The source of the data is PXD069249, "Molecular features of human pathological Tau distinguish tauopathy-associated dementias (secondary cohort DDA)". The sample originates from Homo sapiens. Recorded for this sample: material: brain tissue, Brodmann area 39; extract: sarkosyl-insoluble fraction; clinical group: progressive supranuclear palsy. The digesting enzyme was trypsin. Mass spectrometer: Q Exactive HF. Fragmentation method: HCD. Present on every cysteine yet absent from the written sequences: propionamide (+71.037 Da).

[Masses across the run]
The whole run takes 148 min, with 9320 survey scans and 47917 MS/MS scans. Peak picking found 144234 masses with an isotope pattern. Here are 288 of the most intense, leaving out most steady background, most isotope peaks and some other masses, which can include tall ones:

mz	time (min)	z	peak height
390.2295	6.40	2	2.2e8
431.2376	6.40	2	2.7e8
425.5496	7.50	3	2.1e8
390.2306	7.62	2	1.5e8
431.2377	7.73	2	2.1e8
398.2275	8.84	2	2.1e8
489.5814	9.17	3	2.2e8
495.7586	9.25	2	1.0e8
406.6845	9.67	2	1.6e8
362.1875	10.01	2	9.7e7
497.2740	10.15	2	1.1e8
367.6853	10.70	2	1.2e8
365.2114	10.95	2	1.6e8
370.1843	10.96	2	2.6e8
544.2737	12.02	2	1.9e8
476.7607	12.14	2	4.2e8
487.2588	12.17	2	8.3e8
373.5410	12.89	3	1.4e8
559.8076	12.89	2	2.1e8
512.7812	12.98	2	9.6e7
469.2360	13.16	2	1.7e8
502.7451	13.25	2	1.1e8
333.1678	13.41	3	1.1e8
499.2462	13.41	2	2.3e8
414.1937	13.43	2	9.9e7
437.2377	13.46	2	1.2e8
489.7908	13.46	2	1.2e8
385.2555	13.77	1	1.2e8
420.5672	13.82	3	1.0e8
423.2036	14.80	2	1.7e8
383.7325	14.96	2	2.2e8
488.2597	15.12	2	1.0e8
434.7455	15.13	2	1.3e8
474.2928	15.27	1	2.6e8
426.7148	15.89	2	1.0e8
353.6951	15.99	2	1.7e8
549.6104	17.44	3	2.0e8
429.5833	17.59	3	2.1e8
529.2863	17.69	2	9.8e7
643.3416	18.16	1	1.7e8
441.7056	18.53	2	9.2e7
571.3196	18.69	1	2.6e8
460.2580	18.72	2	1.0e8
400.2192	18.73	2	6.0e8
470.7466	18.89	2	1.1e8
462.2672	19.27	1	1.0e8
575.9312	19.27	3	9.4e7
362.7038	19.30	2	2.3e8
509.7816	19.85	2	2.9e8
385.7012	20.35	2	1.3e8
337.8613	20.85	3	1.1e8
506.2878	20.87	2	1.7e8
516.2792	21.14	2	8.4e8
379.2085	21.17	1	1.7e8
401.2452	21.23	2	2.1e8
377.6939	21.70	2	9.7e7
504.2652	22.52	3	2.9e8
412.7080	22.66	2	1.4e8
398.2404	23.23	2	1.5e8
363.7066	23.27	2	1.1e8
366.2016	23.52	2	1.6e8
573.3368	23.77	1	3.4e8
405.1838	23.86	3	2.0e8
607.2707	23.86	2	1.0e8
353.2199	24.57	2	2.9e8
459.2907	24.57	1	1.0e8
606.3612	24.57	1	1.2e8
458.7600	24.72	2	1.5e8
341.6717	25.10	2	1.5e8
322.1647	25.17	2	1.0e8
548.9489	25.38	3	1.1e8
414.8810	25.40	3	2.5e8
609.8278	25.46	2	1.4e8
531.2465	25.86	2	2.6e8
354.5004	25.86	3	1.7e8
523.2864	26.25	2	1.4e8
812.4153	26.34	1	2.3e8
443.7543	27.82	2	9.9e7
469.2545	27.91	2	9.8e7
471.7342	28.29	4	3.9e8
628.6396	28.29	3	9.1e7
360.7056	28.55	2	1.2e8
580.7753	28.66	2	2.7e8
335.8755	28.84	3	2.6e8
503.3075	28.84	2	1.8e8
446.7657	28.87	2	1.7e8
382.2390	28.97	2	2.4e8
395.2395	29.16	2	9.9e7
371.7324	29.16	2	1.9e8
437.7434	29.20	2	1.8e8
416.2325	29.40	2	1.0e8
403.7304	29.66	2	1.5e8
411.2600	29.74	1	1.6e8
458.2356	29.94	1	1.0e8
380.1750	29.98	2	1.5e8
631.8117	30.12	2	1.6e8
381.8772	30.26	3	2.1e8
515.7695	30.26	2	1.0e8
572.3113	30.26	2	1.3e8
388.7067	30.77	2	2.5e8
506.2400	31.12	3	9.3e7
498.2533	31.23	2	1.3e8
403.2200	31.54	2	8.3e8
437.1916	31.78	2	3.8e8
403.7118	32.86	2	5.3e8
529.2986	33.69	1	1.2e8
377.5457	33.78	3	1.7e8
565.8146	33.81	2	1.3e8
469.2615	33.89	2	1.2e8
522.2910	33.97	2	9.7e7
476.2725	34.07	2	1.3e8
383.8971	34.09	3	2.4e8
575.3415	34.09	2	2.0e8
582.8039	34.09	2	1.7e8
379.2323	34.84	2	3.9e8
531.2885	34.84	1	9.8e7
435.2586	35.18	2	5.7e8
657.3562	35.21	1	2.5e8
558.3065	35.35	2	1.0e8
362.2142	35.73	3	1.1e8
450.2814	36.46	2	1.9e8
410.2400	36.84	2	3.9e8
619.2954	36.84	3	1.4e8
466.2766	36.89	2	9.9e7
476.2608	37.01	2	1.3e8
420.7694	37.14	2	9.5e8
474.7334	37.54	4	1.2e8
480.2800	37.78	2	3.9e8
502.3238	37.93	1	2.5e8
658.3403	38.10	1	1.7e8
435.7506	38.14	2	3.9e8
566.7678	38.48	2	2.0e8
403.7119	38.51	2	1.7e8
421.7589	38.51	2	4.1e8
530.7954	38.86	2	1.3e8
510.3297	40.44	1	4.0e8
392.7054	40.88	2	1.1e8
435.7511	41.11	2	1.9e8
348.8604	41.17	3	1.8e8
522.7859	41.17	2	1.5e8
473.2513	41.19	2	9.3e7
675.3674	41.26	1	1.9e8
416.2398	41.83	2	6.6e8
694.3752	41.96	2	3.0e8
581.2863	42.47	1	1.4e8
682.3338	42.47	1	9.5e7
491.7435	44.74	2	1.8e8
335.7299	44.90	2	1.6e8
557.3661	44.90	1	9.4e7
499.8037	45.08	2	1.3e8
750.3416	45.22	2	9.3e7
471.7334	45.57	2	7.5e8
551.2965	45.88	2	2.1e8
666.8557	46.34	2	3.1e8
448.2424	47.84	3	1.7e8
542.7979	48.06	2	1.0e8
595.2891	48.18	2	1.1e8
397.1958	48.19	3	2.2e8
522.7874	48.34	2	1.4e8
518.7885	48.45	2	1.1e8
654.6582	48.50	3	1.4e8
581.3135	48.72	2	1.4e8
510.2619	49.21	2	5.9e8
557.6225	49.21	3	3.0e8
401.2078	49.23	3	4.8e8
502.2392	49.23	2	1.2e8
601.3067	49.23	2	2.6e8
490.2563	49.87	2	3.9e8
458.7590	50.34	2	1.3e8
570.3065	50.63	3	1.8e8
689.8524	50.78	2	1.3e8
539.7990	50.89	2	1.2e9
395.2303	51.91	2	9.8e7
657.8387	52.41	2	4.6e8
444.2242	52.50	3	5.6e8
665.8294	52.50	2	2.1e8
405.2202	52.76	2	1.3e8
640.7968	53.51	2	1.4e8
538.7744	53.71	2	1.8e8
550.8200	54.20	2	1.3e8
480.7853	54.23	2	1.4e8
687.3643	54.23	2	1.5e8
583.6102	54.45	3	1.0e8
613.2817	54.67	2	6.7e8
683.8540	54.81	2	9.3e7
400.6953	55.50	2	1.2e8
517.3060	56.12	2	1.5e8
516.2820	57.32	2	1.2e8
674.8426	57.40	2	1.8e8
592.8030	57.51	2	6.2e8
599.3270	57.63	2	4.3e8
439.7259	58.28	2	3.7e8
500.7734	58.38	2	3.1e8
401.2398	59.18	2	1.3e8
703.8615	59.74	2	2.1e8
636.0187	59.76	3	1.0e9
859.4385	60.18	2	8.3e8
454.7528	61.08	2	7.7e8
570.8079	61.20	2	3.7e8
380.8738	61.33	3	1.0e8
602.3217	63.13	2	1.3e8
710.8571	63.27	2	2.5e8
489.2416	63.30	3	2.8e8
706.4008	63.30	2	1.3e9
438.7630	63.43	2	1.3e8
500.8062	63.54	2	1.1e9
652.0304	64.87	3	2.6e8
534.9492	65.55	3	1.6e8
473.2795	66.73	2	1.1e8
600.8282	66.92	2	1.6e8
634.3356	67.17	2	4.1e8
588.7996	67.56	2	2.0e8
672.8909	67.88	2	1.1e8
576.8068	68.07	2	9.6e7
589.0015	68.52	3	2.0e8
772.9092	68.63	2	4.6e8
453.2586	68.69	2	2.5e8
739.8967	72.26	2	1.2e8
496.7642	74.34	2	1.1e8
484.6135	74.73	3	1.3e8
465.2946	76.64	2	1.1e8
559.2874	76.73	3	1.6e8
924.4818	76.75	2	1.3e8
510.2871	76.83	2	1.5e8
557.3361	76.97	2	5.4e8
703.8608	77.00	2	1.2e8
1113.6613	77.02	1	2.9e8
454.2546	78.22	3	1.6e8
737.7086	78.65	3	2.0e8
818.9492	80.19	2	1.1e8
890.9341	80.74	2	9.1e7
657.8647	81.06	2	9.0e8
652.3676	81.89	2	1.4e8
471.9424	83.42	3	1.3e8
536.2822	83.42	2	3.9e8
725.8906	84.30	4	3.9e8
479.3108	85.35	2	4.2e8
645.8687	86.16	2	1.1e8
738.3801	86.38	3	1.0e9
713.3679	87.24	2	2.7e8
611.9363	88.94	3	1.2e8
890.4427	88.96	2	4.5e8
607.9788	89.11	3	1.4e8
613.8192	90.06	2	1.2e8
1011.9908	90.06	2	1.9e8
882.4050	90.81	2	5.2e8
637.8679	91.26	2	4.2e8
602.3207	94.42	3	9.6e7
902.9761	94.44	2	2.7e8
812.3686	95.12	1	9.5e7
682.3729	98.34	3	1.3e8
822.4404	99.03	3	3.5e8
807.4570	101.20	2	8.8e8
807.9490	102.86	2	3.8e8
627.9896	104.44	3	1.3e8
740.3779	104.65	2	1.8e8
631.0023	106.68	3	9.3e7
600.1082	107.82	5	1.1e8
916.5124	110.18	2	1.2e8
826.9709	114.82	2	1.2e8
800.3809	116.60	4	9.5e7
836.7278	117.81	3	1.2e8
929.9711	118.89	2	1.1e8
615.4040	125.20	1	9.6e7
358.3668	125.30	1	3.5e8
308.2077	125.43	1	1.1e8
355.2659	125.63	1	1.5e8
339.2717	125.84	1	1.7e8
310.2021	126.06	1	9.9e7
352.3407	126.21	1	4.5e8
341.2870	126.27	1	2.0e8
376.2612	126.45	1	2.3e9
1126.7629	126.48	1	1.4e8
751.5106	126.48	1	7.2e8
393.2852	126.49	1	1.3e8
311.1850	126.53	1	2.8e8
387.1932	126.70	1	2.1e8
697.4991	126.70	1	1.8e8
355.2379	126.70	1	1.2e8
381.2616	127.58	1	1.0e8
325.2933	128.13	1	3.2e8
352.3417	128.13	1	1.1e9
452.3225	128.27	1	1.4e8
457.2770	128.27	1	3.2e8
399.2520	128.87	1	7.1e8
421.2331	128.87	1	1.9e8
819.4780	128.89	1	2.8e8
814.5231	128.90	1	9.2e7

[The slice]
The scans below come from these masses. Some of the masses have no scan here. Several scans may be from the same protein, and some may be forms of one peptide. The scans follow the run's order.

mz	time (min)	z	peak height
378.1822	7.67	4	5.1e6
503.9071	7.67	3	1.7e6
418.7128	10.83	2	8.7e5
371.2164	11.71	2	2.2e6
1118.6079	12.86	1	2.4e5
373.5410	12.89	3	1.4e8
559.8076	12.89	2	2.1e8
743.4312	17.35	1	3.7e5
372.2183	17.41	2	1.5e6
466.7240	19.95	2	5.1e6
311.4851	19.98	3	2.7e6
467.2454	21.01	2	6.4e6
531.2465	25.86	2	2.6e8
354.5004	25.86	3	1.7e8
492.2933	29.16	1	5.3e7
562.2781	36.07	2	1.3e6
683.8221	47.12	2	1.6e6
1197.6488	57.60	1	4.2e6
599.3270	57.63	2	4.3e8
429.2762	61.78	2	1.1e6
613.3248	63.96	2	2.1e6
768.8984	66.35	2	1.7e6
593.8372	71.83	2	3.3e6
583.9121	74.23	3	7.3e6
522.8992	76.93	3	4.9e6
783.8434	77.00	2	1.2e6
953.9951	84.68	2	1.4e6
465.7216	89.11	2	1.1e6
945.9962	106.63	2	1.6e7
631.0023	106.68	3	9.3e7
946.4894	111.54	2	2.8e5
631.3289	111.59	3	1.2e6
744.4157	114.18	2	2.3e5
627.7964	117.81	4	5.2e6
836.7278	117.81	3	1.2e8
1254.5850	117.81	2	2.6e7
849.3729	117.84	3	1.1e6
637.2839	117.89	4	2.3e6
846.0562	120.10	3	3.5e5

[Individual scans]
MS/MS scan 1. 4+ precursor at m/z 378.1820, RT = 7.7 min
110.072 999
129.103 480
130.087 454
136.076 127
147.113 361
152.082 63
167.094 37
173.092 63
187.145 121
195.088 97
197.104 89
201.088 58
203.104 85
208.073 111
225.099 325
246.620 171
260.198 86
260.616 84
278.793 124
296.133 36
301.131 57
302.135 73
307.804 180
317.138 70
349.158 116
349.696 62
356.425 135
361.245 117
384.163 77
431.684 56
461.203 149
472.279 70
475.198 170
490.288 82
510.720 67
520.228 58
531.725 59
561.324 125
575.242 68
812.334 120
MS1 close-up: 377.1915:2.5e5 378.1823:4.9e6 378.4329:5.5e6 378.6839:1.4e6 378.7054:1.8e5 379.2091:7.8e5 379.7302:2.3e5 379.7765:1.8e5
Ranked matches:
1) SHGTHEYHAETIK | 0.99
Source protein: Pyruvate kinase PKM (PKM, P14618)
Assignments:
110.072 999 imm H
129.103 480 y1-H2O
130.087 454 y1-NH3
136.076 127 imm Y
147.113 361 y1
152.082 63 ?
167.094 37 internal HG-CO
173.092 63 internal AE-CO
187.145 121 ?
195.088 97 internal HG
197.104 89 a2
201.088 58 internal AE
203.104 85 ?
208.073 111 ?
225.099 325 b2
246.620 171 ?
260.198 86 y2
260.616 84 b5++
278.793 124 ?
296.133 36 ?
301.131 57 internal YH
302.135 73 internal AET
307.804 180 ?
317.138 70 b8+++
349.158 116 ?
349.696 62 y6++
356.425 135 y12++++
361.245 117 y3
384.163 77 ?
431.684 56 ?
461.203 149 ?
472.279 70 y4-H2O
475.198 170 b8++
490.288 82 y4
510.720 67 b9++
520.228 58 b5
531.725 59 ?
561.324 125 y5
575.242 68 b10++
812.334 120 b7

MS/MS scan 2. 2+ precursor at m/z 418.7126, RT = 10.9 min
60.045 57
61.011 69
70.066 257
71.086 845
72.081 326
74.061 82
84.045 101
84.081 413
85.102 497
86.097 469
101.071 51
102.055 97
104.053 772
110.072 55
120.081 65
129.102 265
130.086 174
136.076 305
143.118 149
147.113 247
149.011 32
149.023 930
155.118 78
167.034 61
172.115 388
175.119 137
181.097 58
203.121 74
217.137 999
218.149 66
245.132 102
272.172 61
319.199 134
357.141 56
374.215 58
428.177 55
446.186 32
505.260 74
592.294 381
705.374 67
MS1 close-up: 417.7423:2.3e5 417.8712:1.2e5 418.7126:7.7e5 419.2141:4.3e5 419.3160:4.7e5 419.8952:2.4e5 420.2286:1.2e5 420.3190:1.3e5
Ranked matches:
1) MLSGETAK | 0.99
Source protein: Pyruvate kinase PKM (PKM, P14618) (or a close relative)
Assignments:
60.045 57 imm S
61.011 69 ?
70.066 257 ?
71.086 845 ?
72.081 326 ?
74.061 82 imm T
84.045 101 imm E-H2O
84.081 413 imm K-NH3
85.102 497 ?
86.097 469 imm L/I
101.071 51 ?
102.055 97 imm E
104.053 772 imm M
110.072 55 ?
120.081 65 ?
129.102 265 y1-H2O
130.086 174 y1-NH3
136.076 305 ?
143.118 149 ?
147.113 247 y1
149.011 32 ?
149.023 930 ?
155.118 78 ?
167.034 61 ?
172.115 388 ?
175.119 137 ?
181.097 58 ?
203.121 74 ?
217.137 999 a2
218.149 66 y2
245.132 102 b2
272.172 61 ?
319.199 134 y3
357.141 56 ?
374.215 58 ?
428.177 55 ?
446.186 32 ?
505.260 74 y5
592.294 381 y6
705.374 67 y7

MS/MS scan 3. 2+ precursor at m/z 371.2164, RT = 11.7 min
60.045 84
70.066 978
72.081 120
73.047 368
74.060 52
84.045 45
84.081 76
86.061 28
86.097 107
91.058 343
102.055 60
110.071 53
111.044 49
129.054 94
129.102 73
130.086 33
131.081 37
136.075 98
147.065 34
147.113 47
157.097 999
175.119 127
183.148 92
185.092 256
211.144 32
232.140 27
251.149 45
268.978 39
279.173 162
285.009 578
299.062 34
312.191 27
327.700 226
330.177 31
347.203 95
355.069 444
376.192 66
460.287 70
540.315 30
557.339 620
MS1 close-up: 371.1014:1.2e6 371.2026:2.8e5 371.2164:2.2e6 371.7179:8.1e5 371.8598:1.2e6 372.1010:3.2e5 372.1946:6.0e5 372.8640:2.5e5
Ranked matches:
1) SPPITAR | 0.98
Source protein: Pyruvate kinase PKM (PKM, P14618)
Assignments:
60.045 84 a1
70.066 978 imm P
72.081 120 ?
73.047 368 ?
74.060 52 imm T
84.045 45 ?
84.081 76 ?
86.061 28 ?
86.097 107 imm L/I
91.058 343 ?
102.055 60 ?
110.071 53 ?
111.044 49 ?
129.054 94 ?
129.102 73 ?
130.086 33 ?
131.081 37 ?
136.075 98 ?
147.065 34 ?
147.113 47 ?
157.097 999 a2
175.119 127 y1
183.148 92 internal PI-CO
185.092 256 b2
211.144 32 internal PI
232.140 27 ?
251.149 45 ?
268.978 39 ?
279.173 162 y5++
285.009 578 ?
299.062 34 ?
312.191 27 internal PIT
327.700 226 y6++
330.177 31 y3-NH3
347.203 95 y3
355.069 444 ?
376.192 66 ?
460.287 70 y4
540.315 30 y5-NH3
557.339 620 y5

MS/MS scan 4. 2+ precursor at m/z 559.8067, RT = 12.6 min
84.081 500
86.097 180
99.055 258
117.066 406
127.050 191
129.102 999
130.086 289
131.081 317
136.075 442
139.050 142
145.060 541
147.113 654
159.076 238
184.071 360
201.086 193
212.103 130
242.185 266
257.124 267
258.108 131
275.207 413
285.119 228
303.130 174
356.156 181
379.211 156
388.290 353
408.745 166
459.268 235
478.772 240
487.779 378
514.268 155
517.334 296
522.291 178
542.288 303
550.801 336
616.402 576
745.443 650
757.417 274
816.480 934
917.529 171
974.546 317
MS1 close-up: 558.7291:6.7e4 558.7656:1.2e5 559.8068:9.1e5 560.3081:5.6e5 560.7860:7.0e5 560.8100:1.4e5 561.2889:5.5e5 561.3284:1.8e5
Ranked matches:
1) GSGTAEVELKK | 0.99
Source protein: Pyruvate kinase PKM (PKM, P14618)
Assignments:
84.081 500 imm K-NH3
86.097 180 imm L/I
99.055 258 ?
117.066 406 a2
127.050 191 b2-H2O
129.102 999 y1-H2O
130.086 289 y1-NH3
131.081 317 internal GT-CO
136.075 442 ?
139.050 142 ?
145.060 541 b2
147.113 654 y1
159.076 238 internal GT
184.071 360 b3-H2O
201.086 193 internal AE
212.103 130 ?
242.185 266 internal LK
257.124 267 ?
258.108 131 ?
275.207 413 y2
285.119 228 b4-H2O
303.130 174 b4
356.156 181 b5-H2O
379.211 156 ?
388.290 353 y3
408.745 166 y7++
459.268 235 y8++
478.772 240 y9-H2O++
487.779 378 y9++
514.268 155 ?
517.334 296 y4
522.291 178 y10-H2O++
542.288 303 ?
550.801 336 p-H2O++
616.402 576 y5
745.443 650 y6
757.417 274 ?
816.480 934 y7
917.529 171 y8
974.546 317 y9

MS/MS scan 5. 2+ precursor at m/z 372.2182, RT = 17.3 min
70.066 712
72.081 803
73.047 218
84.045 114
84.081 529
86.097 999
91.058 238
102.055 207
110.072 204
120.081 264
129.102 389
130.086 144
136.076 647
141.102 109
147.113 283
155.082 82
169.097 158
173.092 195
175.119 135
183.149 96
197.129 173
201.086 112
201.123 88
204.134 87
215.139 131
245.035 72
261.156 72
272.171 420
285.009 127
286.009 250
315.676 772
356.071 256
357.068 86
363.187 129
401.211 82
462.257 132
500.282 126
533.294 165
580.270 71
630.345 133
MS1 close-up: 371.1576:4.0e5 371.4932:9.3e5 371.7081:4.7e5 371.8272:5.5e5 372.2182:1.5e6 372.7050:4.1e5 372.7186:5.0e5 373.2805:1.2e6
Ranked matches:
1) LPAVSEK | 0.99
Source protein: Pyruvate kinase PKM (PKM, P14618)
Assignments:
70.066 712 imm P
72.081 803 imm V
73.047 218 ?
84.045 114 imm E-H2O
84.081 529 imm K-NH3
86.097 999 imm L/I
91.058 238 ?
102.055 207 imm E
110.072 204 ?
120.081 264 ?
129.102 389 y1-H2O
130.086 144 y1-NH3
136.076 647 ?
141.102 109 internal PA-CO
147.113 283 y1
155.082 82 ?
169.097 158 internal PA
173.092 195 ?
175.119 135 ?
183.149 96 a2
197.129 173 ?
201.086 112 ?
201.123 88 ?
204.134 87 ?
215.139 131 ?
245.035 72 ?
261.156 72 ?
272.171 420 ?
285.009 127 ?
286.009 250 ?
315.676 772 y6++
356.071 256 ?
357.068 86 ?
363.187 129 y3
401.211 82 ?
462.257 132 y4
500.282 126 ?
533.294 165 y5
580.270 71 ?
630.345 133 y6

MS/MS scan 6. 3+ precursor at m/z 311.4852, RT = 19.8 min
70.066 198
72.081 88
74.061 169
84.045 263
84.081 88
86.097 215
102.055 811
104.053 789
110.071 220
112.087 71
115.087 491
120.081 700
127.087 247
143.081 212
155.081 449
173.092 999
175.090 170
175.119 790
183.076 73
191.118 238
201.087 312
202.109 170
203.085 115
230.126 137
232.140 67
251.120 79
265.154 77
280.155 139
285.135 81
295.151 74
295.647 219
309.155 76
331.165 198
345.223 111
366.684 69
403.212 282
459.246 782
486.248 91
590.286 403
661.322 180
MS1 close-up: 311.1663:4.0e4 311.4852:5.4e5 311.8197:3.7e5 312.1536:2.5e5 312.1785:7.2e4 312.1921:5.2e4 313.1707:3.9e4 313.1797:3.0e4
Ranked matches:
1) AEAAMFHR | 0.99
Source protein: a variant or close relative of Pyruvate kinase PKM (PKM, P14618)
Assignments:
70.066 198 ?
72.081 88 ?
74.061 169 ?
84.045 263 imm E-H2O
84.081 88 ?
86.097 215 ?
102.055 811 imm E
104.053 789 imm M
110.071 220 imm H
112.087 71 imm R-NH3
115.087 491 internal AA-CO
120.081 700 imm F
127.087 247 ?
143.081 212 internal AA
155.081 449 ?
173.092 999 a2
175.090 170 internal AM-CO
175.119 790 y1
183.076 73 b2-H2O
191.118 238 ?
201.087 312 b2
202.109 170 ?
203.085 115 internal AM
230.126 137 y3++
232.140 67 ?
251.120 79 ?
265.154 77 ?
280.155 139 ?
285.135 81 internal FH
295.151 74 y2-NH3
295.647 219 y4++
309.155 76 ?
331.165 198 y5++
345.223 111 ?
366.684 69 y6++
403.212 282 ?
459.246 782 y3
486.248 91 ?
590.286 403 y4
661.322 180 y5

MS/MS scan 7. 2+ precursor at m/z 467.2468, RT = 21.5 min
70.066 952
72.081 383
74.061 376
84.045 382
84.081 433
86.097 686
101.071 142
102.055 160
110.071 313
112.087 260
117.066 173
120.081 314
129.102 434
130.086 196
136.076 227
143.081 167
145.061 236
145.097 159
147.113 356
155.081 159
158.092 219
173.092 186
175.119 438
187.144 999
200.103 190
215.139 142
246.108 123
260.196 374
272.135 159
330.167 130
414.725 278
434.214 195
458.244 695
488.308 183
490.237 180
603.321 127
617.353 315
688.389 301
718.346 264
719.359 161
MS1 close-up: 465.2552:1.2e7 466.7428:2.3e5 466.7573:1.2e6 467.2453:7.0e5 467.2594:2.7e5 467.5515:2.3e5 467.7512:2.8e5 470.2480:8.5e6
Ranked matches:
1) SGTAEVELK | 0.99
Source protein: Pyruvate kinase PKM (PKM, P14618)
Assignments:
70.066 952 ?
72.081 383 imm V
74.061 376 imm T
84.045 382 imm E-H2O
84.081 433 imm K-NH3
86.097 686 imm L/I
101.071 142 ?
102.055 160 imm E
110.071 313 ?
112.087 260 ?
117.066 173 a2
120.081 314 ?
129.102 434 y1-H2O
130.086 196 y1-NH3
136.076 227 ?
143.081 167 ?
145.061 236 b2
145.097 159 ?
147.113 356 y1
155.081 159 ?
158.092 219 ?
173.092 186 ?
175.119 438 ?
187.144 999 ?
200.103 190 ?
215.139 142 ?
246.108 123 b3
260.196 374 y2
272.135 159 ?
330.167 130 ?
414.725 278 y8-H2O++
434.214 195 ?
458.244 695 p-H2O++
488.308 183 y4
490.237 180 ?
603.321 127 ?
617.353 315 y5
688.389 301 y6
718.346 264 ?
719.359 161 ?

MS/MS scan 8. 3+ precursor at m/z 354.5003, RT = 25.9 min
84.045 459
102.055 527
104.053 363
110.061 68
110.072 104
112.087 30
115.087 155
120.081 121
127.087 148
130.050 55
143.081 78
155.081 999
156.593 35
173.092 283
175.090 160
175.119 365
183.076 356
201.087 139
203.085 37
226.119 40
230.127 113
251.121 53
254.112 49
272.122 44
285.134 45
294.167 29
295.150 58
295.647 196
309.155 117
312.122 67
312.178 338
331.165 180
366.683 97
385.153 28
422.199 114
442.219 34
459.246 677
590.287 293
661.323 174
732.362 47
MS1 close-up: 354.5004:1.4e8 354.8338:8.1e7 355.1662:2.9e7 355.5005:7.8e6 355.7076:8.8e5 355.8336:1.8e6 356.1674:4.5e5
Against scan 6, the neutral mass is about 129.05 Da heavier. Recurring here: scan 6's y1, y3, y3++, y4, y4++, y5, y5++ and y6++.
Ranked matches:
1) EAEAAMFHR | 0.99
Source protein: a variant or close relative of Pyruvate kinase PKM (PKM, P14618)
Assignments:
84.045 459 imm E-H2O
102.055 527 a1
104.053 363 imm M
110.061 68 ?
110.072 104 imm H
112.087 30 imm R-NH3
115.087 155 internal AA-CO
120.081 121 imm F
127.087 148 ?
130.050 55 ?
143.081 78 internal AA
155.081 999 ?
156.593 35 y2++
173.092 283 a2
175.090 160 internal AM-CO
175.119 365 y1
183.076 356 b2-H2O
201.087 139 b2
203.085 37 internal AM
226.119 40 ?
230.127 113 y3++
251.121 53 ?
254.112 49 internal AEA-H2O
272.122 44 internal AEA
285.134 45 internal FH
294.167 29 y2-H2O
295.150 58 y2-NH3
295.647 196 y4++
309.155 117 ?
312.122 67 b3-H2O
312.178 338 y2
331.165 180 y5++
366.683 97 y6++
385.153 28 ?
422.199 114 y7-H2O++
442.219 34 y3-NH3
459.246 677 y3
590.287 293 y4
661.323 174 y5
732.362 47 y6

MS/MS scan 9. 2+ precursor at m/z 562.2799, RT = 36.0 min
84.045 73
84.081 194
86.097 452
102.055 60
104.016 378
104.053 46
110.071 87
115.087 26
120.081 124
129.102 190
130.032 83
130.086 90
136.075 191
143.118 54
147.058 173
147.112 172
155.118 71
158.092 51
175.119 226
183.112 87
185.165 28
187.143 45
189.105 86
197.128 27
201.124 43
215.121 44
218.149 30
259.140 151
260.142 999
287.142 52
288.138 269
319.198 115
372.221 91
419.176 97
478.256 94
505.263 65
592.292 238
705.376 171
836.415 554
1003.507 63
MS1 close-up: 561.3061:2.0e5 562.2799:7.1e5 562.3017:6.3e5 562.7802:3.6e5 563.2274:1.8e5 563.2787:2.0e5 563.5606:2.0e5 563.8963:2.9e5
Relative to scan 2, this peptide measures about 287.13 Da heavier. The peaks in common include that scan's y1, y2, y3, y5, y6 and y7.
Ranked matches:
1) CIMLSGETAK | 0.99
Source protein: Pyruvate kinase PKM (PKM, P14618) (or a close relative)
Assignments:
84.045 73 imm E-H2O
84.081 194 imm K-NH3
86.097 452 imm L/I
102.055 60 imm E
104.016 378 ?
104.053 46 imm M
110.071 87 ?
115.087 26 ?
120.081 124 ?
129.102 190 y1-H2O
130.032 83 ?
130.086 90 y1-NH3
136.075 191 ?
143.118 54 ?
147.058 173 a1
147.112 172 y1
155.118 71 ?
158.092 51 ?
175.119 226 ?
183.112 87 ?
185.165 28 ?
187.143 45 ?
189.105 86 ?
197.128 27 ?
201.124 43 y2-NH3
215.121 44 ?
218.149 30 y2
259.140 151 ?
260.142 999 a2
287.142 52 ?
288.138 269 b2
319.198 115 y3
372.221 91 ?
419.176 97 b3
478.256 94 ?
505.263 65 y5
592.292 238 y6
705.376 171 y7
836.415 554 y8
1003.507 63 ?

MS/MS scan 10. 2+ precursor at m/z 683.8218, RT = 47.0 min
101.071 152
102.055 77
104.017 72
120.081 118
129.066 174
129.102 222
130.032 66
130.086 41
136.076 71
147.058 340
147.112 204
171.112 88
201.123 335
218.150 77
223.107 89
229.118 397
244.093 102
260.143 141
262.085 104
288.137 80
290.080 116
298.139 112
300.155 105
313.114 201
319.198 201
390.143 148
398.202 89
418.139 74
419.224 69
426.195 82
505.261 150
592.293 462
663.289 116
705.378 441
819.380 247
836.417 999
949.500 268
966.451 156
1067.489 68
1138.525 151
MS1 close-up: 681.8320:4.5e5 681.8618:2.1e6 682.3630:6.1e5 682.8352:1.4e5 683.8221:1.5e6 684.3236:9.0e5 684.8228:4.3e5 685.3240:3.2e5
Relative to scan 9, this peptide measures about 243.08 Da heavier. Recurring here: scan 9's y1, y2, y3, y5, y6, y7 and y8.
Ranked matches:
1) GADCIMLSGETAK | 0.99
Source protein: Pyruvate kinase PKM (PKM, P14618) (or a close relative)
Assignments:
101.071 152 a2
102.055 77 imm E
104.017 72 ?
120.081 118 ?
129.066 174 b2
129.102 222 y1-H2O
130.032 66 ?
130.086 41 y1-NH3
136.076 71 ?
147.058 340 ?
147.112 204 y1
171.112 88 ?
201.123 335 y2-NH3
218.150 77 y2
223.107 89 ?
229.118 397 ?
244.093 102 b3
260.143 141 ?
262.085 104 internal DC-CO
288.137 80 y6-NH3++
290.080 116 internal DC
298.139 112 ?
300.155 105 ?
313.114 201 ?
319.198 201 y3
390.143 148 a4
398.202 89 ?
418.139 74 b4
419.224 69 ?
426.195 82 ?
505.261 150 y5
592.293 462 y6
663.289 116 ?
705.378 441 y7
819.380 247 ?
836.417 999 y8
949.500 268 y9
966.451 156 ?
1067.489 68 ?
1138.525 151 ?

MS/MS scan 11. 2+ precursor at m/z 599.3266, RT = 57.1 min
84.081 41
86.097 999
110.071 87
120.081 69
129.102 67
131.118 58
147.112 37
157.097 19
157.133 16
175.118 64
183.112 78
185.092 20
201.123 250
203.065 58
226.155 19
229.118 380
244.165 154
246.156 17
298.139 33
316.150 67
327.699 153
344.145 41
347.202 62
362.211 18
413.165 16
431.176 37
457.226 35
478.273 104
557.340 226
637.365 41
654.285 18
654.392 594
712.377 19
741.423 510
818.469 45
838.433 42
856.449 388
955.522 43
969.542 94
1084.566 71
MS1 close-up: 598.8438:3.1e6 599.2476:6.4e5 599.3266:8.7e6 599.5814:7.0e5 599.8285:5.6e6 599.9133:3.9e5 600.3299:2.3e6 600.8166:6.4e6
Compared with scan 3, this peptide measures about 456.22 Da heavier. The peaks in common include that scan's y1, y3, y5 and y6++.
Ranked matches:
1) LDIDSPPITAR | 0.99
Source protein: Pyruvate kinase PKM (PKM, P14618)
Assignments:
84.081 41 ?
86.097 999 imm L/I
110.071 87 ?
120.081 69 ?
129.102 67 ?
131.118 58 ?
147.112 37 ?
157.097 19 internal SP-CO
157.133 16 ?
175.118 64 y1
183.112 78 ?
185.092 20 internal SP
201.123 250 a2
203.065 58 internal DS
226.155 19 ?
229.118 380 b2
244.165 154 ?
246.156 17 y2
298.139 33 internal IDS-H2O
316.150 67 internal IDS
327.699 153 y6++
344.145 41 internal DID
347.202 62 y3
362.211 18 y7-H2O++
413.165 16 ?
431.176 37 internal DIDS
457.226 35 b4
478.273 104 ?
557.340 226 y5
637.365 41 y6-NH3
654.285 18 ?
654.392 594 y6
712.377 19 ?
741.423 510 y7
818.469 45 ?
838.433 42 y8-H2O
856.449 388 y8
955.522 43 ?
969.542 94 y9
1084.566 71 y10

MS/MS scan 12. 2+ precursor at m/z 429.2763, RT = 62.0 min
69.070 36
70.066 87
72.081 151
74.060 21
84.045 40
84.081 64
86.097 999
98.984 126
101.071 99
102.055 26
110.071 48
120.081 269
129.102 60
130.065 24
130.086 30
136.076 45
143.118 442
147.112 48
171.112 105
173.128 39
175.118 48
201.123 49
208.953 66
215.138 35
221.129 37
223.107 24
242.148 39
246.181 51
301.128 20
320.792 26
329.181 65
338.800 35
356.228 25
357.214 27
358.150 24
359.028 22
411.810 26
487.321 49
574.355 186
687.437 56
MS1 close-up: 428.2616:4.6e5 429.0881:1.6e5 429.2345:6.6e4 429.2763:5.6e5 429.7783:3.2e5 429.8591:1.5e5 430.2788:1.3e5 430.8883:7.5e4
Ranked matches:
1) GLISLQVK | 0.99
Source protein: Pyruvate kinase PKM (PKM, P14618)
Assignments:
69.070 36 ?
70.066 87 ?
72.081 151 imm V
74.060 21 ?
84.045 40 imm Q-NH3
84.081 64 imm K-NH3
86.097 999 imm L/I
98.984 126 ?
101.071 99 imm Q
102.055 26 ?
110.071 48 ?
120.081 269 ?
129.102 60 y1-H2O
130.065 24 ?
130.086 30 y1-NH3
136.076 45 ?
143.118 442 a2
147.112 48 y1
171.112 105 b2
173.128 39 internal IS-CO
175.118 48 ?
201.123 49 internal IS
208.953 66 ?
215.138 35 ?
221.129 37 ?
223.107 24 ?
242.148 39 internal LQ
246.181 51 y2
301.128 20 ?
320.792 26 ?
329.181 65 internal SLQ
338.800 35 ?
356.228 25 y3-H2O
357.214 27 y3-NH3
358.150 24 ?
359.028 22 ?
411.810 26 ?
487.321 49 y4
574.355 186 y5
687.437 56 y6

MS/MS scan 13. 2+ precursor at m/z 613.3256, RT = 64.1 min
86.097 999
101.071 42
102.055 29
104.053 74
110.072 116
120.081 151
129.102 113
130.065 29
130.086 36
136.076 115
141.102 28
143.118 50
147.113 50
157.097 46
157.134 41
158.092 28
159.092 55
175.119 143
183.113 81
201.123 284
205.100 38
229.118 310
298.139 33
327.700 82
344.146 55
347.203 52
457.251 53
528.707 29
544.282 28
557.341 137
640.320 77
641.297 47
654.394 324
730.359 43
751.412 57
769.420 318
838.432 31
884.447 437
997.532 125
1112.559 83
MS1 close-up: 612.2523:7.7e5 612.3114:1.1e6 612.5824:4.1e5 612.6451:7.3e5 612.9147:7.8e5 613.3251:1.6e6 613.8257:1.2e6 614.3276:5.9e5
Compared with scan 11, this peptide measures about 28.00 Da heavier. Shared peaks include that scan's b2, y1, y3, y5, y6 and y6++. Moved by the same mass: that scan's y7 to 769.420, y8 to 884.447, y9 to 997.532, y10 to 1112.559.
Ranked matches:
1) LDIDS(+27.99)PPITAR | 0.90
Source protein: Pyruvate kinase PKM (PKM, P14618)
Assignments:
86.097 999 imm L/I
101.071 42 ?
102.055 29 ?
104.053 74 ?
110.072 116 ?
120.081 151 ?
129.102 113 ?
130.065 29 ?
130.086 36 ?
136.076 115 ?
141.102 28 ?
143.118 50 ?
147.113 50 ?
157.097 46 ?
157.134 41 ?
158.092 28 y1-NH3
159.092 55 ?
175.119 143 y1
183.113 81 ?
201.123 284 a2
205.100 38 ?
229.118 310 b2
298.139 33 ?
327.700 82 y6++
344.146 55 internal DID
347.203 52 y3
457.251 53 ?
528.707 29 ?
544.282 28 ?
557.341 137 y5
640.320 77 ?
641.297 47 ?
654.394 324 y6
730.359 43 ?
751.412 57 y7-H2O
769.420 318 y7
838.432 31 ?
884.447 437 y8
997.532 125 y9
1112.559 83 y10

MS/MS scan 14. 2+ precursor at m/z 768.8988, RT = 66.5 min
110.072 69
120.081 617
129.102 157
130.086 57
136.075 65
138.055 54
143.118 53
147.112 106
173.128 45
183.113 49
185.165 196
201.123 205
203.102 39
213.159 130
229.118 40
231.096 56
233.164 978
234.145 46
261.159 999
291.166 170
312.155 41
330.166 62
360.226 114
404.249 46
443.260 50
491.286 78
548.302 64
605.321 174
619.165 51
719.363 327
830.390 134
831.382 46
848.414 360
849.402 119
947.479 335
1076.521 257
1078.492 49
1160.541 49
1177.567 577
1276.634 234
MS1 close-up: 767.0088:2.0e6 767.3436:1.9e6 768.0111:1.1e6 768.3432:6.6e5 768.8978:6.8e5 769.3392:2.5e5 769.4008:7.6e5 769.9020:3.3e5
Ranked matches:
1) FLVTEVENGGSLGSK | 0.99
Source protein: Pyruvate kinase PKM (PKM, P14618)
Assignments:
110.072 69 ?
120.081 617 imm F
129.102 157 y1-H2O
130.086 57 y1-NH3
136.075 65 ?
138.055 54 ?
143.118 53 ?
147.112 106 y1
173.128 45 internal VT-CO
183.113 49 internal VT-H2O
185.165 196 internal LV-CO
201.123 205 internal VT
203.102 39 internal TE-CO
213.159 130 internal LV
229.118 40 internal EV
231.096 56 internal TE
233.164 978 a2
234.145 46 y2
261.159 999 b2
291.166 170 y3
312.155 41 internal VTE-H2O
330.166 62 internal VTE
360.226 114 b3
404.249 46 y4
443.260 50 b4-H2O
491.286 78 y5
548.302 64 y6
605.321 174 y7
619.165 51 ?
719.363 327 y8
830.390 134 y9-H2O
831.382 46 y9-NH3
848.414 360 y9
849.402 119 ?
947.479 335 y10
1076.521 257 y11
1078.492 49 ?
1160.541 49 y12-NH3
1177.567 577 y12
1276.634 234 y13

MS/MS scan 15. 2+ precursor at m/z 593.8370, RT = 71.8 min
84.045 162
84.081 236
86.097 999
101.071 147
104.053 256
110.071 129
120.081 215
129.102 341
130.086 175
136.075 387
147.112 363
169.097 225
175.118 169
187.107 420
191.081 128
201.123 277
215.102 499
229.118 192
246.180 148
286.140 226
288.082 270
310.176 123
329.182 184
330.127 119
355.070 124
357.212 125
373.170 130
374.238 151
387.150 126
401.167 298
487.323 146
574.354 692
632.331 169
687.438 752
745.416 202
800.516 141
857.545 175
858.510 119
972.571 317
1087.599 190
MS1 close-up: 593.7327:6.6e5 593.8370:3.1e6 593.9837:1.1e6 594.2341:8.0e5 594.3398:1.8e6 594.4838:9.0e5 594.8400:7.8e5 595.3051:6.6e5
Against scan 12, this peptide measures about 329.12 Da heavier. The peaks in common include scan 12's y1, y2, y4, y5 and y6.
Ranked matches:
1) VDDGLISLQVK | 0.99
Source protein: Pyruvate kinase PKM (PKM, P14618)
Assignments:
84.045 162 imm Q-NH3
84.081 236 imm K-NH3
86.097 999 imm L/I
101.071 147 imm Q
104.053 256 ?
110.071 129 ?
120.081 215 ?
129.102 341 y1-H2O
130.086 175 y1-NH3
136.075 387 ?
147.112 363 y1
169.097 225 ?
175.118 169 ?
187.107 420 a2
191.081 128 ?
201.123 277 internal IS
215.102 499 b2
229.118 192 ?
246.180 148 y2
286.140 226 internal DGL
288.082 270 internal DDG
310.176 123 ?
329.182 184 internal SLQ
330.127 119 b3
355.070 124 ?
357.212 125 y3-NH3
373.170 130 ?
374.238 151 y3
387.150 126 b4
401.167 298 internal DDGL
487.323 146 y4
574.354 692 y5
632.331 169 ?
687.438 752 y6
745.416 202 ?
800.516 141 y7
857.545 175 y8
858.510 119 ?
972.571 317 y9
1087.599 190 y10

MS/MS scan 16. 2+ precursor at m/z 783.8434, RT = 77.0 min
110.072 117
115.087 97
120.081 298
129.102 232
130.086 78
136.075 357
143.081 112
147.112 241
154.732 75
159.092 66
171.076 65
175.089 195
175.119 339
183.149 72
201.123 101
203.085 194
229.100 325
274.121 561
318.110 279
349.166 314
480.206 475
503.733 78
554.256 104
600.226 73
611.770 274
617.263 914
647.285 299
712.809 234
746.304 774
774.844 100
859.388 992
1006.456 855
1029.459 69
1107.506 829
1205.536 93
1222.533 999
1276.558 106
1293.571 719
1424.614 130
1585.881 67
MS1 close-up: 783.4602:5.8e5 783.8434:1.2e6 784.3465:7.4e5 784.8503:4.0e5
Ranked matches:
1) AAMADTFLEHMCR | 0.99
Source protein: Pyruvate kinase PKM (PKM, P14618)
Assignments:
110.072 117 imm H
115.087 97 a2
120.081 298 imm F
129.102 232 ?
130.086 78 ?
136.075 357 ?
143.081 112 b2
147.112 241 ?
154.732 75 ?
159.092 66 ?
171.076 65 ?
175.089 195 internal AM-CO
175.119 339 y1
183.149 72 ?
201.123 101 ?
203.085 194 internal AM
229.100 325 ?
274.121 561 b3
318.110 279 internal MAD
349.166 314 y2
480.206 475 y3
503.733 78 y7++
554.256 104 y8++
600.226 73 ?
611.770 274 y9++
617.263 914 y4
647.285 299 y10++
712.809 234 y11++
746.304 774 y5
774.844 100 p-H2O++
859.388 992 y6
1006.456 855 y7
1029.459 69 ?
1107.506 829 y8
1205.536 93 ?
1222.533 999 y9
1276.558 106 ?
1293.571 719 y10
1424.614 130 y11
1585.881 67 ?

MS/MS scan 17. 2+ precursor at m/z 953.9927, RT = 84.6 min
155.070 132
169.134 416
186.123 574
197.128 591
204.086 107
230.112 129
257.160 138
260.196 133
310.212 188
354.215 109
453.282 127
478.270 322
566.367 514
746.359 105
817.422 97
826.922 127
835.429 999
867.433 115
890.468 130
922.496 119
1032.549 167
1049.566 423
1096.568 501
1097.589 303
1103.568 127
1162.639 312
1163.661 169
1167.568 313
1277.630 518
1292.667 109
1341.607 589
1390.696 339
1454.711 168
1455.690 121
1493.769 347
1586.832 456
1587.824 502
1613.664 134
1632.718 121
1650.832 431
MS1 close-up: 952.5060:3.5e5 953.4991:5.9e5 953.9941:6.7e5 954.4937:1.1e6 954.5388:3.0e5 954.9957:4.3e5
Ranked matches:
1) AGKPVICATQM(+15.99)LESMIK | 0.98
Source protein: Pyruvate kinase PKM (PKM, P14618)
Assignments:
155.070 132 ?
169.134 416 ?
186.123 574 ?
197.128 591 ?
204.086 107 ?
230.112 129 ?
257.160 138 b3
260.196 133 y2
310.212 188 internal PVI
354.215 109 b4
453.282 127 b5
478.270 322 y4
566.367 514 b6
746.359 105 ?
817.422 97 ?
826.922 127 ?
835.429 999 ?
867.433 115 y7
890.468 130 ?
922.496 119 ?
1032.549 167 ?
1049.566 423 ?
1096.568 501 ?
1097.589 303 ?
1103.568 127 ?
1162.639 312 ?
1163.661 169 ?
1167.568 313 y10
1277.630 518 y11-CH4SO
1292.667 109 ?
1341.607 589 y11
1390.696 339 ?
1454.711 168 y12
1455.690 121 ?
1493.769 347 ?
1586.832 456 y14-CH4SO
1587.824 502 y14-CH4SO isotope
1613.664 134 ?
1632.718 121 ?
1650.832 431 y14

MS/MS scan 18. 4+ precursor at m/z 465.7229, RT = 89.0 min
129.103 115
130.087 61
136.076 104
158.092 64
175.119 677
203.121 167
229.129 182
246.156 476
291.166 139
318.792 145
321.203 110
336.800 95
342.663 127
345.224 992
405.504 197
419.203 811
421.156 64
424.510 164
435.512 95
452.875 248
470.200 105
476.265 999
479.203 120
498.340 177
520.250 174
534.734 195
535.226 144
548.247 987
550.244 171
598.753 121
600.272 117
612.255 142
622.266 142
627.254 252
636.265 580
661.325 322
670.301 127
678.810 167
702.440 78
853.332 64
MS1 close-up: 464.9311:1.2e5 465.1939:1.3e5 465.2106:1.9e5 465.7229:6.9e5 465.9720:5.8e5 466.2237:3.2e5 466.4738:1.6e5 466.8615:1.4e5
Ranked matches:
1) RFDEILEASDGIMVAR with a potassium ion in place of a proton (+37.956 Da) (unlocalised) | 0.90
Source protein: Pyruvate kinase PKM (PKM, P14618)
Assignments:
129.103 115 ?
130.087 61 ?
136.076 104 ?
158.092 64 y1-NH3
175.119 677 y1
203.121 167 ?
229.129 182 y2-NH3
246.156 476 y2
291.166 139 ?
318.792 145 ?
321.203 110 ?
336.800 95 ?
342.663 127 ?
345.224 992 y3
405.504 197 ?
419.203 811 b3
421.156 64 ?
424.510 164 ?
435.512 95 ?
452.875 248 ?
470.200 105 ?
476.265 999 y4
479.203 120 ?
498.340 177 ?
520.250 174 a4
534.734 195 y10-H2O++
535.226 144 y10-NH3++
548.247 987 b4
550.244 171 b9++
598.753 121 b10-H2O++
600.272 117 y11++
612.255 142 ?
622.266 142 ?
627.254 252 ?
636.265 580 b11++
661.325 322 b5
670.301 127 ?
678.810 167 ?
702.440 78 ?
853.332 64 ?

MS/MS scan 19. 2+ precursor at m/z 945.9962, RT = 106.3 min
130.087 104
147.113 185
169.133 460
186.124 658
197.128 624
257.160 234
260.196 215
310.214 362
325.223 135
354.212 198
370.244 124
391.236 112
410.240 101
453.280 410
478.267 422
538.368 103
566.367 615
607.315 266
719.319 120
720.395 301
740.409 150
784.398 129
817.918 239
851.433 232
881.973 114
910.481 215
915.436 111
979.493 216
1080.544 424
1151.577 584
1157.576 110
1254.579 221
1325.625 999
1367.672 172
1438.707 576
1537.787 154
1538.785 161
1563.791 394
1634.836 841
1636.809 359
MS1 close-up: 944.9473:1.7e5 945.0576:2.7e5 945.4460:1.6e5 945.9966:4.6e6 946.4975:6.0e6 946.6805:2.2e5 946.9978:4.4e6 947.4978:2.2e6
Relative to scan 17, the neutral mass is about 15.99 Da lighter. Shared peaks include scan 17's b3, b4, b5, b6, y2 and y4. Shifted by that mass: that scan's y7 to 851.433, y10 to 1151.577, y11 to 1325.625, y12 to 1438.707, y14 to 1634.836.
Ranked matches:
1) AGKPVICATQMLESMIK | 0.99
Source protein: Pyruvate kinase PKM (PKM, P14618)
Assignments:
130.087 104 y1-NH3
147.113 185 y1
169.133 460 internal PV-CO
186.124 658 internal GK
197.128 624 internal PV
257.160 234 b3
260.196 215 y2
310.214 362 internal PVI
325.223 135 internal KPV
354.212 198 b4
370.244 124 ?
391.236 112 y3
410.240 101 ?
453.280 410 b5
478.267 422 y4
538.368 103 a6
566.367 615 b6
607.315 266 y5
719.319 120 ?
720.395 301 y6
740.409 150 b7
784.398 129 ?
817.918 239 y14++
851.433 232 y7
881.973 114 y15++
910.481 215 y16++
915.436 111 ?
979.493 216 y8
1080.544 424 y9
1151.577 584 y10
1157.576 110 ?
1254.579 221 ?
1325.625 999 y11
1367.672 172 ?
1438.707 576 y12
1537.787 154 y13
1538.785 161 y13 isotope
1563.791 394 ?
1634.836 841 y14
1636.809 359 ?

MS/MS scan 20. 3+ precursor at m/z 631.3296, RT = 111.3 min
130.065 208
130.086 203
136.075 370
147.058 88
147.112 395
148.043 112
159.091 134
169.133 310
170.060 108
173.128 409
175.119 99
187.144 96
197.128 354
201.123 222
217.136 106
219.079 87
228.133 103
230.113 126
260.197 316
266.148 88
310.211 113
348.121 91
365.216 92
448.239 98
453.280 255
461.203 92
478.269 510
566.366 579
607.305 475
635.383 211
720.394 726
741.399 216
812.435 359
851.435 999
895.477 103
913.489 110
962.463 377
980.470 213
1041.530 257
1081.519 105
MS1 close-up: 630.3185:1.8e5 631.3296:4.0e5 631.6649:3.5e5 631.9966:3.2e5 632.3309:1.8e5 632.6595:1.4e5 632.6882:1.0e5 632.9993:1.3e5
Relative to scan 19, this peptide measures about 0.99 Da heavier. Shared peaks include that scan's b5, b6, y1, y2, y4, y5, y6 and y7. Shifted by that mass: scan 19's y8 to 980.470, y9 to 1081.519.
Ranked matches:
1) AGKPVICATQ(+0.98)MLESMIK | 0.90
Source protein: Pyruvate kinase PKM (PKM, P14618)
Assignments:
130.065 208 ?
130.086 203 y1-NH3
136.075 370 ?
147.058 88 ?
147.112 395 y1
148.043 112 ?
159.091 134 ?
169.133 310 internal PV-CO
170.060 108 ?
173.128 409 ?
175.119 99 ?
187.144 96 ?
197.128 354 internal PV
201.123 222 ?
217.136 106 ?
219.079 87 internal SM
228.133 103 ?
230.113 126 ?
260.197 316 y2
266.148 88 ?
310.211 113 internal PVI
348.121 91 internal ESM
365.216 92 ?
448.239 98 b9-NH3++
453.280 255 b5
461.203 92 internal MLES
478.269 510 y4
566.366 579 b6
607.305 475 y5
635.383 211 ?
720.394 726 y6
741.399 216 ?
812.435 359 ?
851.435 999 y7
895.477 103 b9-NH3
913.489 110 ?
962.463 377 y8-H2O
980.470 213 y8
1041.530 257 b10
1081.519 105 y9

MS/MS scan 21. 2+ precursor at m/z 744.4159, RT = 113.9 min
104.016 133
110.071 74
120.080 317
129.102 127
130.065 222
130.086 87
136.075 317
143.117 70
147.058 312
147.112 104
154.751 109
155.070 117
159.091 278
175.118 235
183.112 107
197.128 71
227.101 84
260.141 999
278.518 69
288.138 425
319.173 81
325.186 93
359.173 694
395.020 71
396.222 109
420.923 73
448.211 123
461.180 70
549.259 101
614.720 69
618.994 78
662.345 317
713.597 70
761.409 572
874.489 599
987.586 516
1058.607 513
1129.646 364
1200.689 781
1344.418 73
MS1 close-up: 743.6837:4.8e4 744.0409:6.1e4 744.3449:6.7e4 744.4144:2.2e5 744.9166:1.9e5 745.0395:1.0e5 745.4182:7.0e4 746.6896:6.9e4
Ranked matches:
1) CLAAALIVLTESGR | 0.99
Source protein: a variant or close relative of Pyruvate kinase PKM (PKM, P14618)
Assignments:
104.016 133 ?
110.071 74 ?
120.080 317 ?
129.102 127 ?
130.065 222 ?
130.086 87 ?
136.075 317 ?
143.117 70 ?
147.058 312 a1
147.112 104 ?
154.751 109 ?
155.070 117 ?
159.091 278 ?
175.118 235 y1
183.112 107 ?
197.128 71 ?
227.101 84 ?
260.141 999 a2
278.518 69 ?
288.138 425 b2
319.173 81 y3
325.186 93 ?
359.173 694 b3
395.020 71 ?
396.222 109 ?
420.923 73 ?
448.211 123 y4
461.180 70 ?
549.259 101 y5
614.720 69 ?
618.994 78 ?
662.345 317 y6
713.597 70 ?
761.409 572 y7
874.489 599 y8
987.586 516 y9
1058.607 513 y10
1129.646 364 y11
1200.689 781 y12
1344.418 73 ?

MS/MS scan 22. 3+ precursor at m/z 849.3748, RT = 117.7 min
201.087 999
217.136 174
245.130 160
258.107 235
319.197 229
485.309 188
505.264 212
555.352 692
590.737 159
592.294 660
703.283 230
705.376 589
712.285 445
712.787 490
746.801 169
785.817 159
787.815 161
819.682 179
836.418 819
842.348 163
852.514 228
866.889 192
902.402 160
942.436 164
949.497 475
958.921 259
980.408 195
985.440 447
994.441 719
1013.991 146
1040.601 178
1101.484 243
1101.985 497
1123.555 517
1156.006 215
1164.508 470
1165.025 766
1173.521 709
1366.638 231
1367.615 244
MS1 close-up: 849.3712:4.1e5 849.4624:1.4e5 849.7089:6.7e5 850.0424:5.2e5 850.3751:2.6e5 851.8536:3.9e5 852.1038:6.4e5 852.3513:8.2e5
Against scan 10, this peptide measures about 1179.47 Da heavier. Shared peaks include that scan's y3, y5, y6, y7, y8 and y9.
Ranked matches:
1) AEGSDVANAVLDGADCIMLSGETAK and a calcium ion in place of two protons (+37.947 Da), position not fixed by the fragments | 0.90
Source protein: Pyruvate kinase PKM (PKM, P14618)
Assignments:
201.087 999 b2
217.136 174 internal IM-CO
245.130 160 internal IM
258.107 235 b3
319.197 229 y3
485.309 188 ?
505.264 212 y5
555.352 692 ?
590.737 159 ?
592.294 660 y6
703.283 230 ?
705.376 589 y7
712.285 445 ?
712.787 490 ?
746.801 169 ?
785.817 159 ?
787.815 161 ?
819.682 179 ?
836.418 819 y8
842.348 163 ?
852.514 228 ?
866.889 192 ?
902.402 160 ?
942.436 164 ?
949.497 475 y9
958.921 259 y18++
980.408 195 ?
985.440 447 y19-H2O++
994.441 719 y19++
1013.991 146 ?
1040.601 178 ?
1101.484 243 y21++
1101.985 497 y21++ isotope
1123.555 517 y10
1156.006 215 ?
1164.508 470 y23-H2O++
1165.025 766 y23-NH3++
1173.521 709 y23++
1366.638 231 y13
1367.615 244 ?

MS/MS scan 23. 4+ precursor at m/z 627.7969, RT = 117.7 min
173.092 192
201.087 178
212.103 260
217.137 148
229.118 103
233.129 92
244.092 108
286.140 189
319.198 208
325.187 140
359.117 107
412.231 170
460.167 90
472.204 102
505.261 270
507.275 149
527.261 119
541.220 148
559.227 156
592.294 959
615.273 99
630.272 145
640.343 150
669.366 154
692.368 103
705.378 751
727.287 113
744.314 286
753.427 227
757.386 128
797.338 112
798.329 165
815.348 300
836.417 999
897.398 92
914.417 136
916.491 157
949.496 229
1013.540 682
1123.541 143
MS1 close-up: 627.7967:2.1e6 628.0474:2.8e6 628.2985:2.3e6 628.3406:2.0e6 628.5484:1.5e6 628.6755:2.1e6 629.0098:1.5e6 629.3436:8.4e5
Relative to scan 22, the neutral mass is about 37.94 Da lighter. Recurring here: that scan's b2, y3, y5, y6, y7, y8, y9 and y10.
Ranked matches:
1) AEGSDVANAVLDGADCIMLSGETAK | 0.99
Source protein: Pyruvate kinase PKM (PKM, P14618)
Assignments:
173.092 192 a2
201.087 178 b2
212.103 260 ?
217.137 148 ?
229.118 103 internal LD
233.129 92 ?
244.092 108 internal DGA
286.140 189 internal DVA
319.198 208 y3
325.187 140 ?
359.117 107 internal DGAD
412.231 170 ?
460.167 90 b5
472.204 102 ?
505.261 270 y5
507.275 149 ?
527.261 119 ?
541.220 148 b6-H2O
559.227 156 b6
592.294 959 y6
615.273 99 ?
630.272 145 b7
640.343 150 ?
669.366 154 ?
692.368 103 ?
705.378 751 y7
727.287 113 b8-NH3
744.314 286 b8
753.427 227 ?
757.386 128 ?
797.338 112 b9-H2O
798.329 165 b9-NH3
815.348 300 b9
836.417 999 y8
897.398 92 b10-NH3
914.417 136 b10
916.491 157 ?
949.496 229 y9
1013.540 682 ?
1123.541 143 y10

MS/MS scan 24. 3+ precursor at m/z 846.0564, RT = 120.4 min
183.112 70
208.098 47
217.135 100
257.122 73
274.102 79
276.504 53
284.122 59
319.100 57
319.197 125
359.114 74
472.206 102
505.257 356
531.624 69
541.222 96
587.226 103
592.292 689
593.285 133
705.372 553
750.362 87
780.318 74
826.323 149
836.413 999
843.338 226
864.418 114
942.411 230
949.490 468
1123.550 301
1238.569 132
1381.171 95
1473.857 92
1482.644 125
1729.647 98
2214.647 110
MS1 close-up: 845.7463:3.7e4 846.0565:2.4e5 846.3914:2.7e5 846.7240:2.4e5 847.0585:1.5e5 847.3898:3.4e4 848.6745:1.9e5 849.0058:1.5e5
Ranked matches:
1) AEGS(+27.99)DVANAVLDGADCIMLSGETAK | 0.30
Source protein: Pyruvate kinase PKM (PKM, P14618), if the peptide is right
Assignments:
183.112 70 ?
208.098 47 ?
217.135 100 ?
257.122 73 internal ANA
274.102 79 internal SGE
276.504 53 ?
284.122 59 ?
319.100 57 ?
319.197 125 y3
359.114 74 ?
472.206 102 ?
505.257 356 y5
531.624 69 ?
541.222 96 ?
587.226 103 b6
592.292 689 y6
593.285 133 ?
705.372 553 y7
750.362 87 ?
780.318 74 ?
826.323 149 b9-NH3
836.413 999 y8
843.338 226 b9
864.418 114 ?
942.411 230 b10
949.490 468 y9
1123.550 301 y10
1238.569 132 y11
1381.171 95 ?
1473.857 92 ?
1482.644 125 ?
1729.647 98 ?
2214.647 110 ?

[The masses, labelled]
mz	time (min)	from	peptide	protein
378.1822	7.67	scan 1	SHGTHEYHAETIK	PKM
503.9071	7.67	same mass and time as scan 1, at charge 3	SHGTHEYHAETIK	PKM
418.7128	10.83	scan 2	MLSGETAK	PKM (or a close relative)
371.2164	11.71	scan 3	SPPITAR	PKM
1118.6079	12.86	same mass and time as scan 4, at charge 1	GSGTAEVELKK	PKM
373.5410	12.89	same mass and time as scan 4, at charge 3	GSGTAEVELKK	PKM
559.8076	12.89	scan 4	GSGTAEVELKK	PKM
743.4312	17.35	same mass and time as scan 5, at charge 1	LPAVSEK	PKM
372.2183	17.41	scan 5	LPAVSEK	PKM
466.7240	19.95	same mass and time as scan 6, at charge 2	AEAAMFHR	a variant or close relative of PKM
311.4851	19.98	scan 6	AEAAMFHR	a variant or close relative of PKM
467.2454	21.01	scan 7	SGTAEVELK	PKM
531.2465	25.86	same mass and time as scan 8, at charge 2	EAEAAMFHR	a variant or close relative of PKM
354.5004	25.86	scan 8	EAEAAMFHR	a variant or close relative of PKM
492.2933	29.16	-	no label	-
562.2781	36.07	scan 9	CIMLSGETAK	PKM (or a close relative)
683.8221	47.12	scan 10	GADCIMLSGETAK	PKM (or a close relative)
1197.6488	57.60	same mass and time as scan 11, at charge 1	LDIDSPPITAR	PKM
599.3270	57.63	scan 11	LDIDSPPITAR	PKM
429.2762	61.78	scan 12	GLISLQVK	PKM
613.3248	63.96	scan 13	LDIDS(+27.99)PPITAR	PKM
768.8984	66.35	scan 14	FLVTEVENGGSLGSK	PKM
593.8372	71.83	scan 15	VDDGLISLQVK	PKM
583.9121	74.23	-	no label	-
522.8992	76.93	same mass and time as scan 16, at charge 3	AAMADTFLEHMCR	PKM
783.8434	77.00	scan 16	AAMADTFLEHMCR	PKM
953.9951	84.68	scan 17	AGKPVICATQM(+15.99)LESMIK	PKM
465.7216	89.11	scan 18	RFDEILEASDGIMVAR + a potassium ion in place of a proton (+37.956 Da) (site open)	PKM
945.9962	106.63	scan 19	AGKPVICATQMLESMIK	PKM
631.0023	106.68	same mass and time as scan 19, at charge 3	AGKPVICATQMLESMIK	PKM
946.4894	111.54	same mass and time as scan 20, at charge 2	AGKPVICATQ(+0.98)MLESMIK	PKM
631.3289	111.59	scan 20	AGKPVICATQ(+0.98)MLESMIK	PKM
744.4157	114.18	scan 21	CLAAALIVLTESGR	a variant or close relative of PKM
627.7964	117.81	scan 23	AEGSDVANAVLDGADCIMLSGETAK	PKM
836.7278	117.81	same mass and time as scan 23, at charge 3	AEGSDVANAVLDGADCIMLSGETAK	PKM
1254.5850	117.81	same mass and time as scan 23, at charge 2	AEGSDVANAVLDGADCIMLSGETAK	PKM
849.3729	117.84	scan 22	AEGSDVANAVLDGADCIMLSGETAK with a calcium ion in place of two protons (+37.947 Da) (unlocalised)	PKM
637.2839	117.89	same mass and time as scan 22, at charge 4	AEGSDVANAVLDGADCIMLSGETAK with a calcium ion in place of two protons (+37.947 Da) (unlocalised)	PKM
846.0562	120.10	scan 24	AEGS(+27.99)DVANAVLDGADCIMLSGETAK (only a guess)	PKM, if the peptide is right

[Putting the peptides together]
- Scans 1, 2, 3, 4, 5, 6, 7, 8, 9, 10, 11, 12, 13, 14, 15, 16, 17, 18, 19, 20, 21, 22 and 23: 19 peptides of Pyruvate kinase PKM (PKM, P14618) or of its close relatives. Scan 24 may belong here too.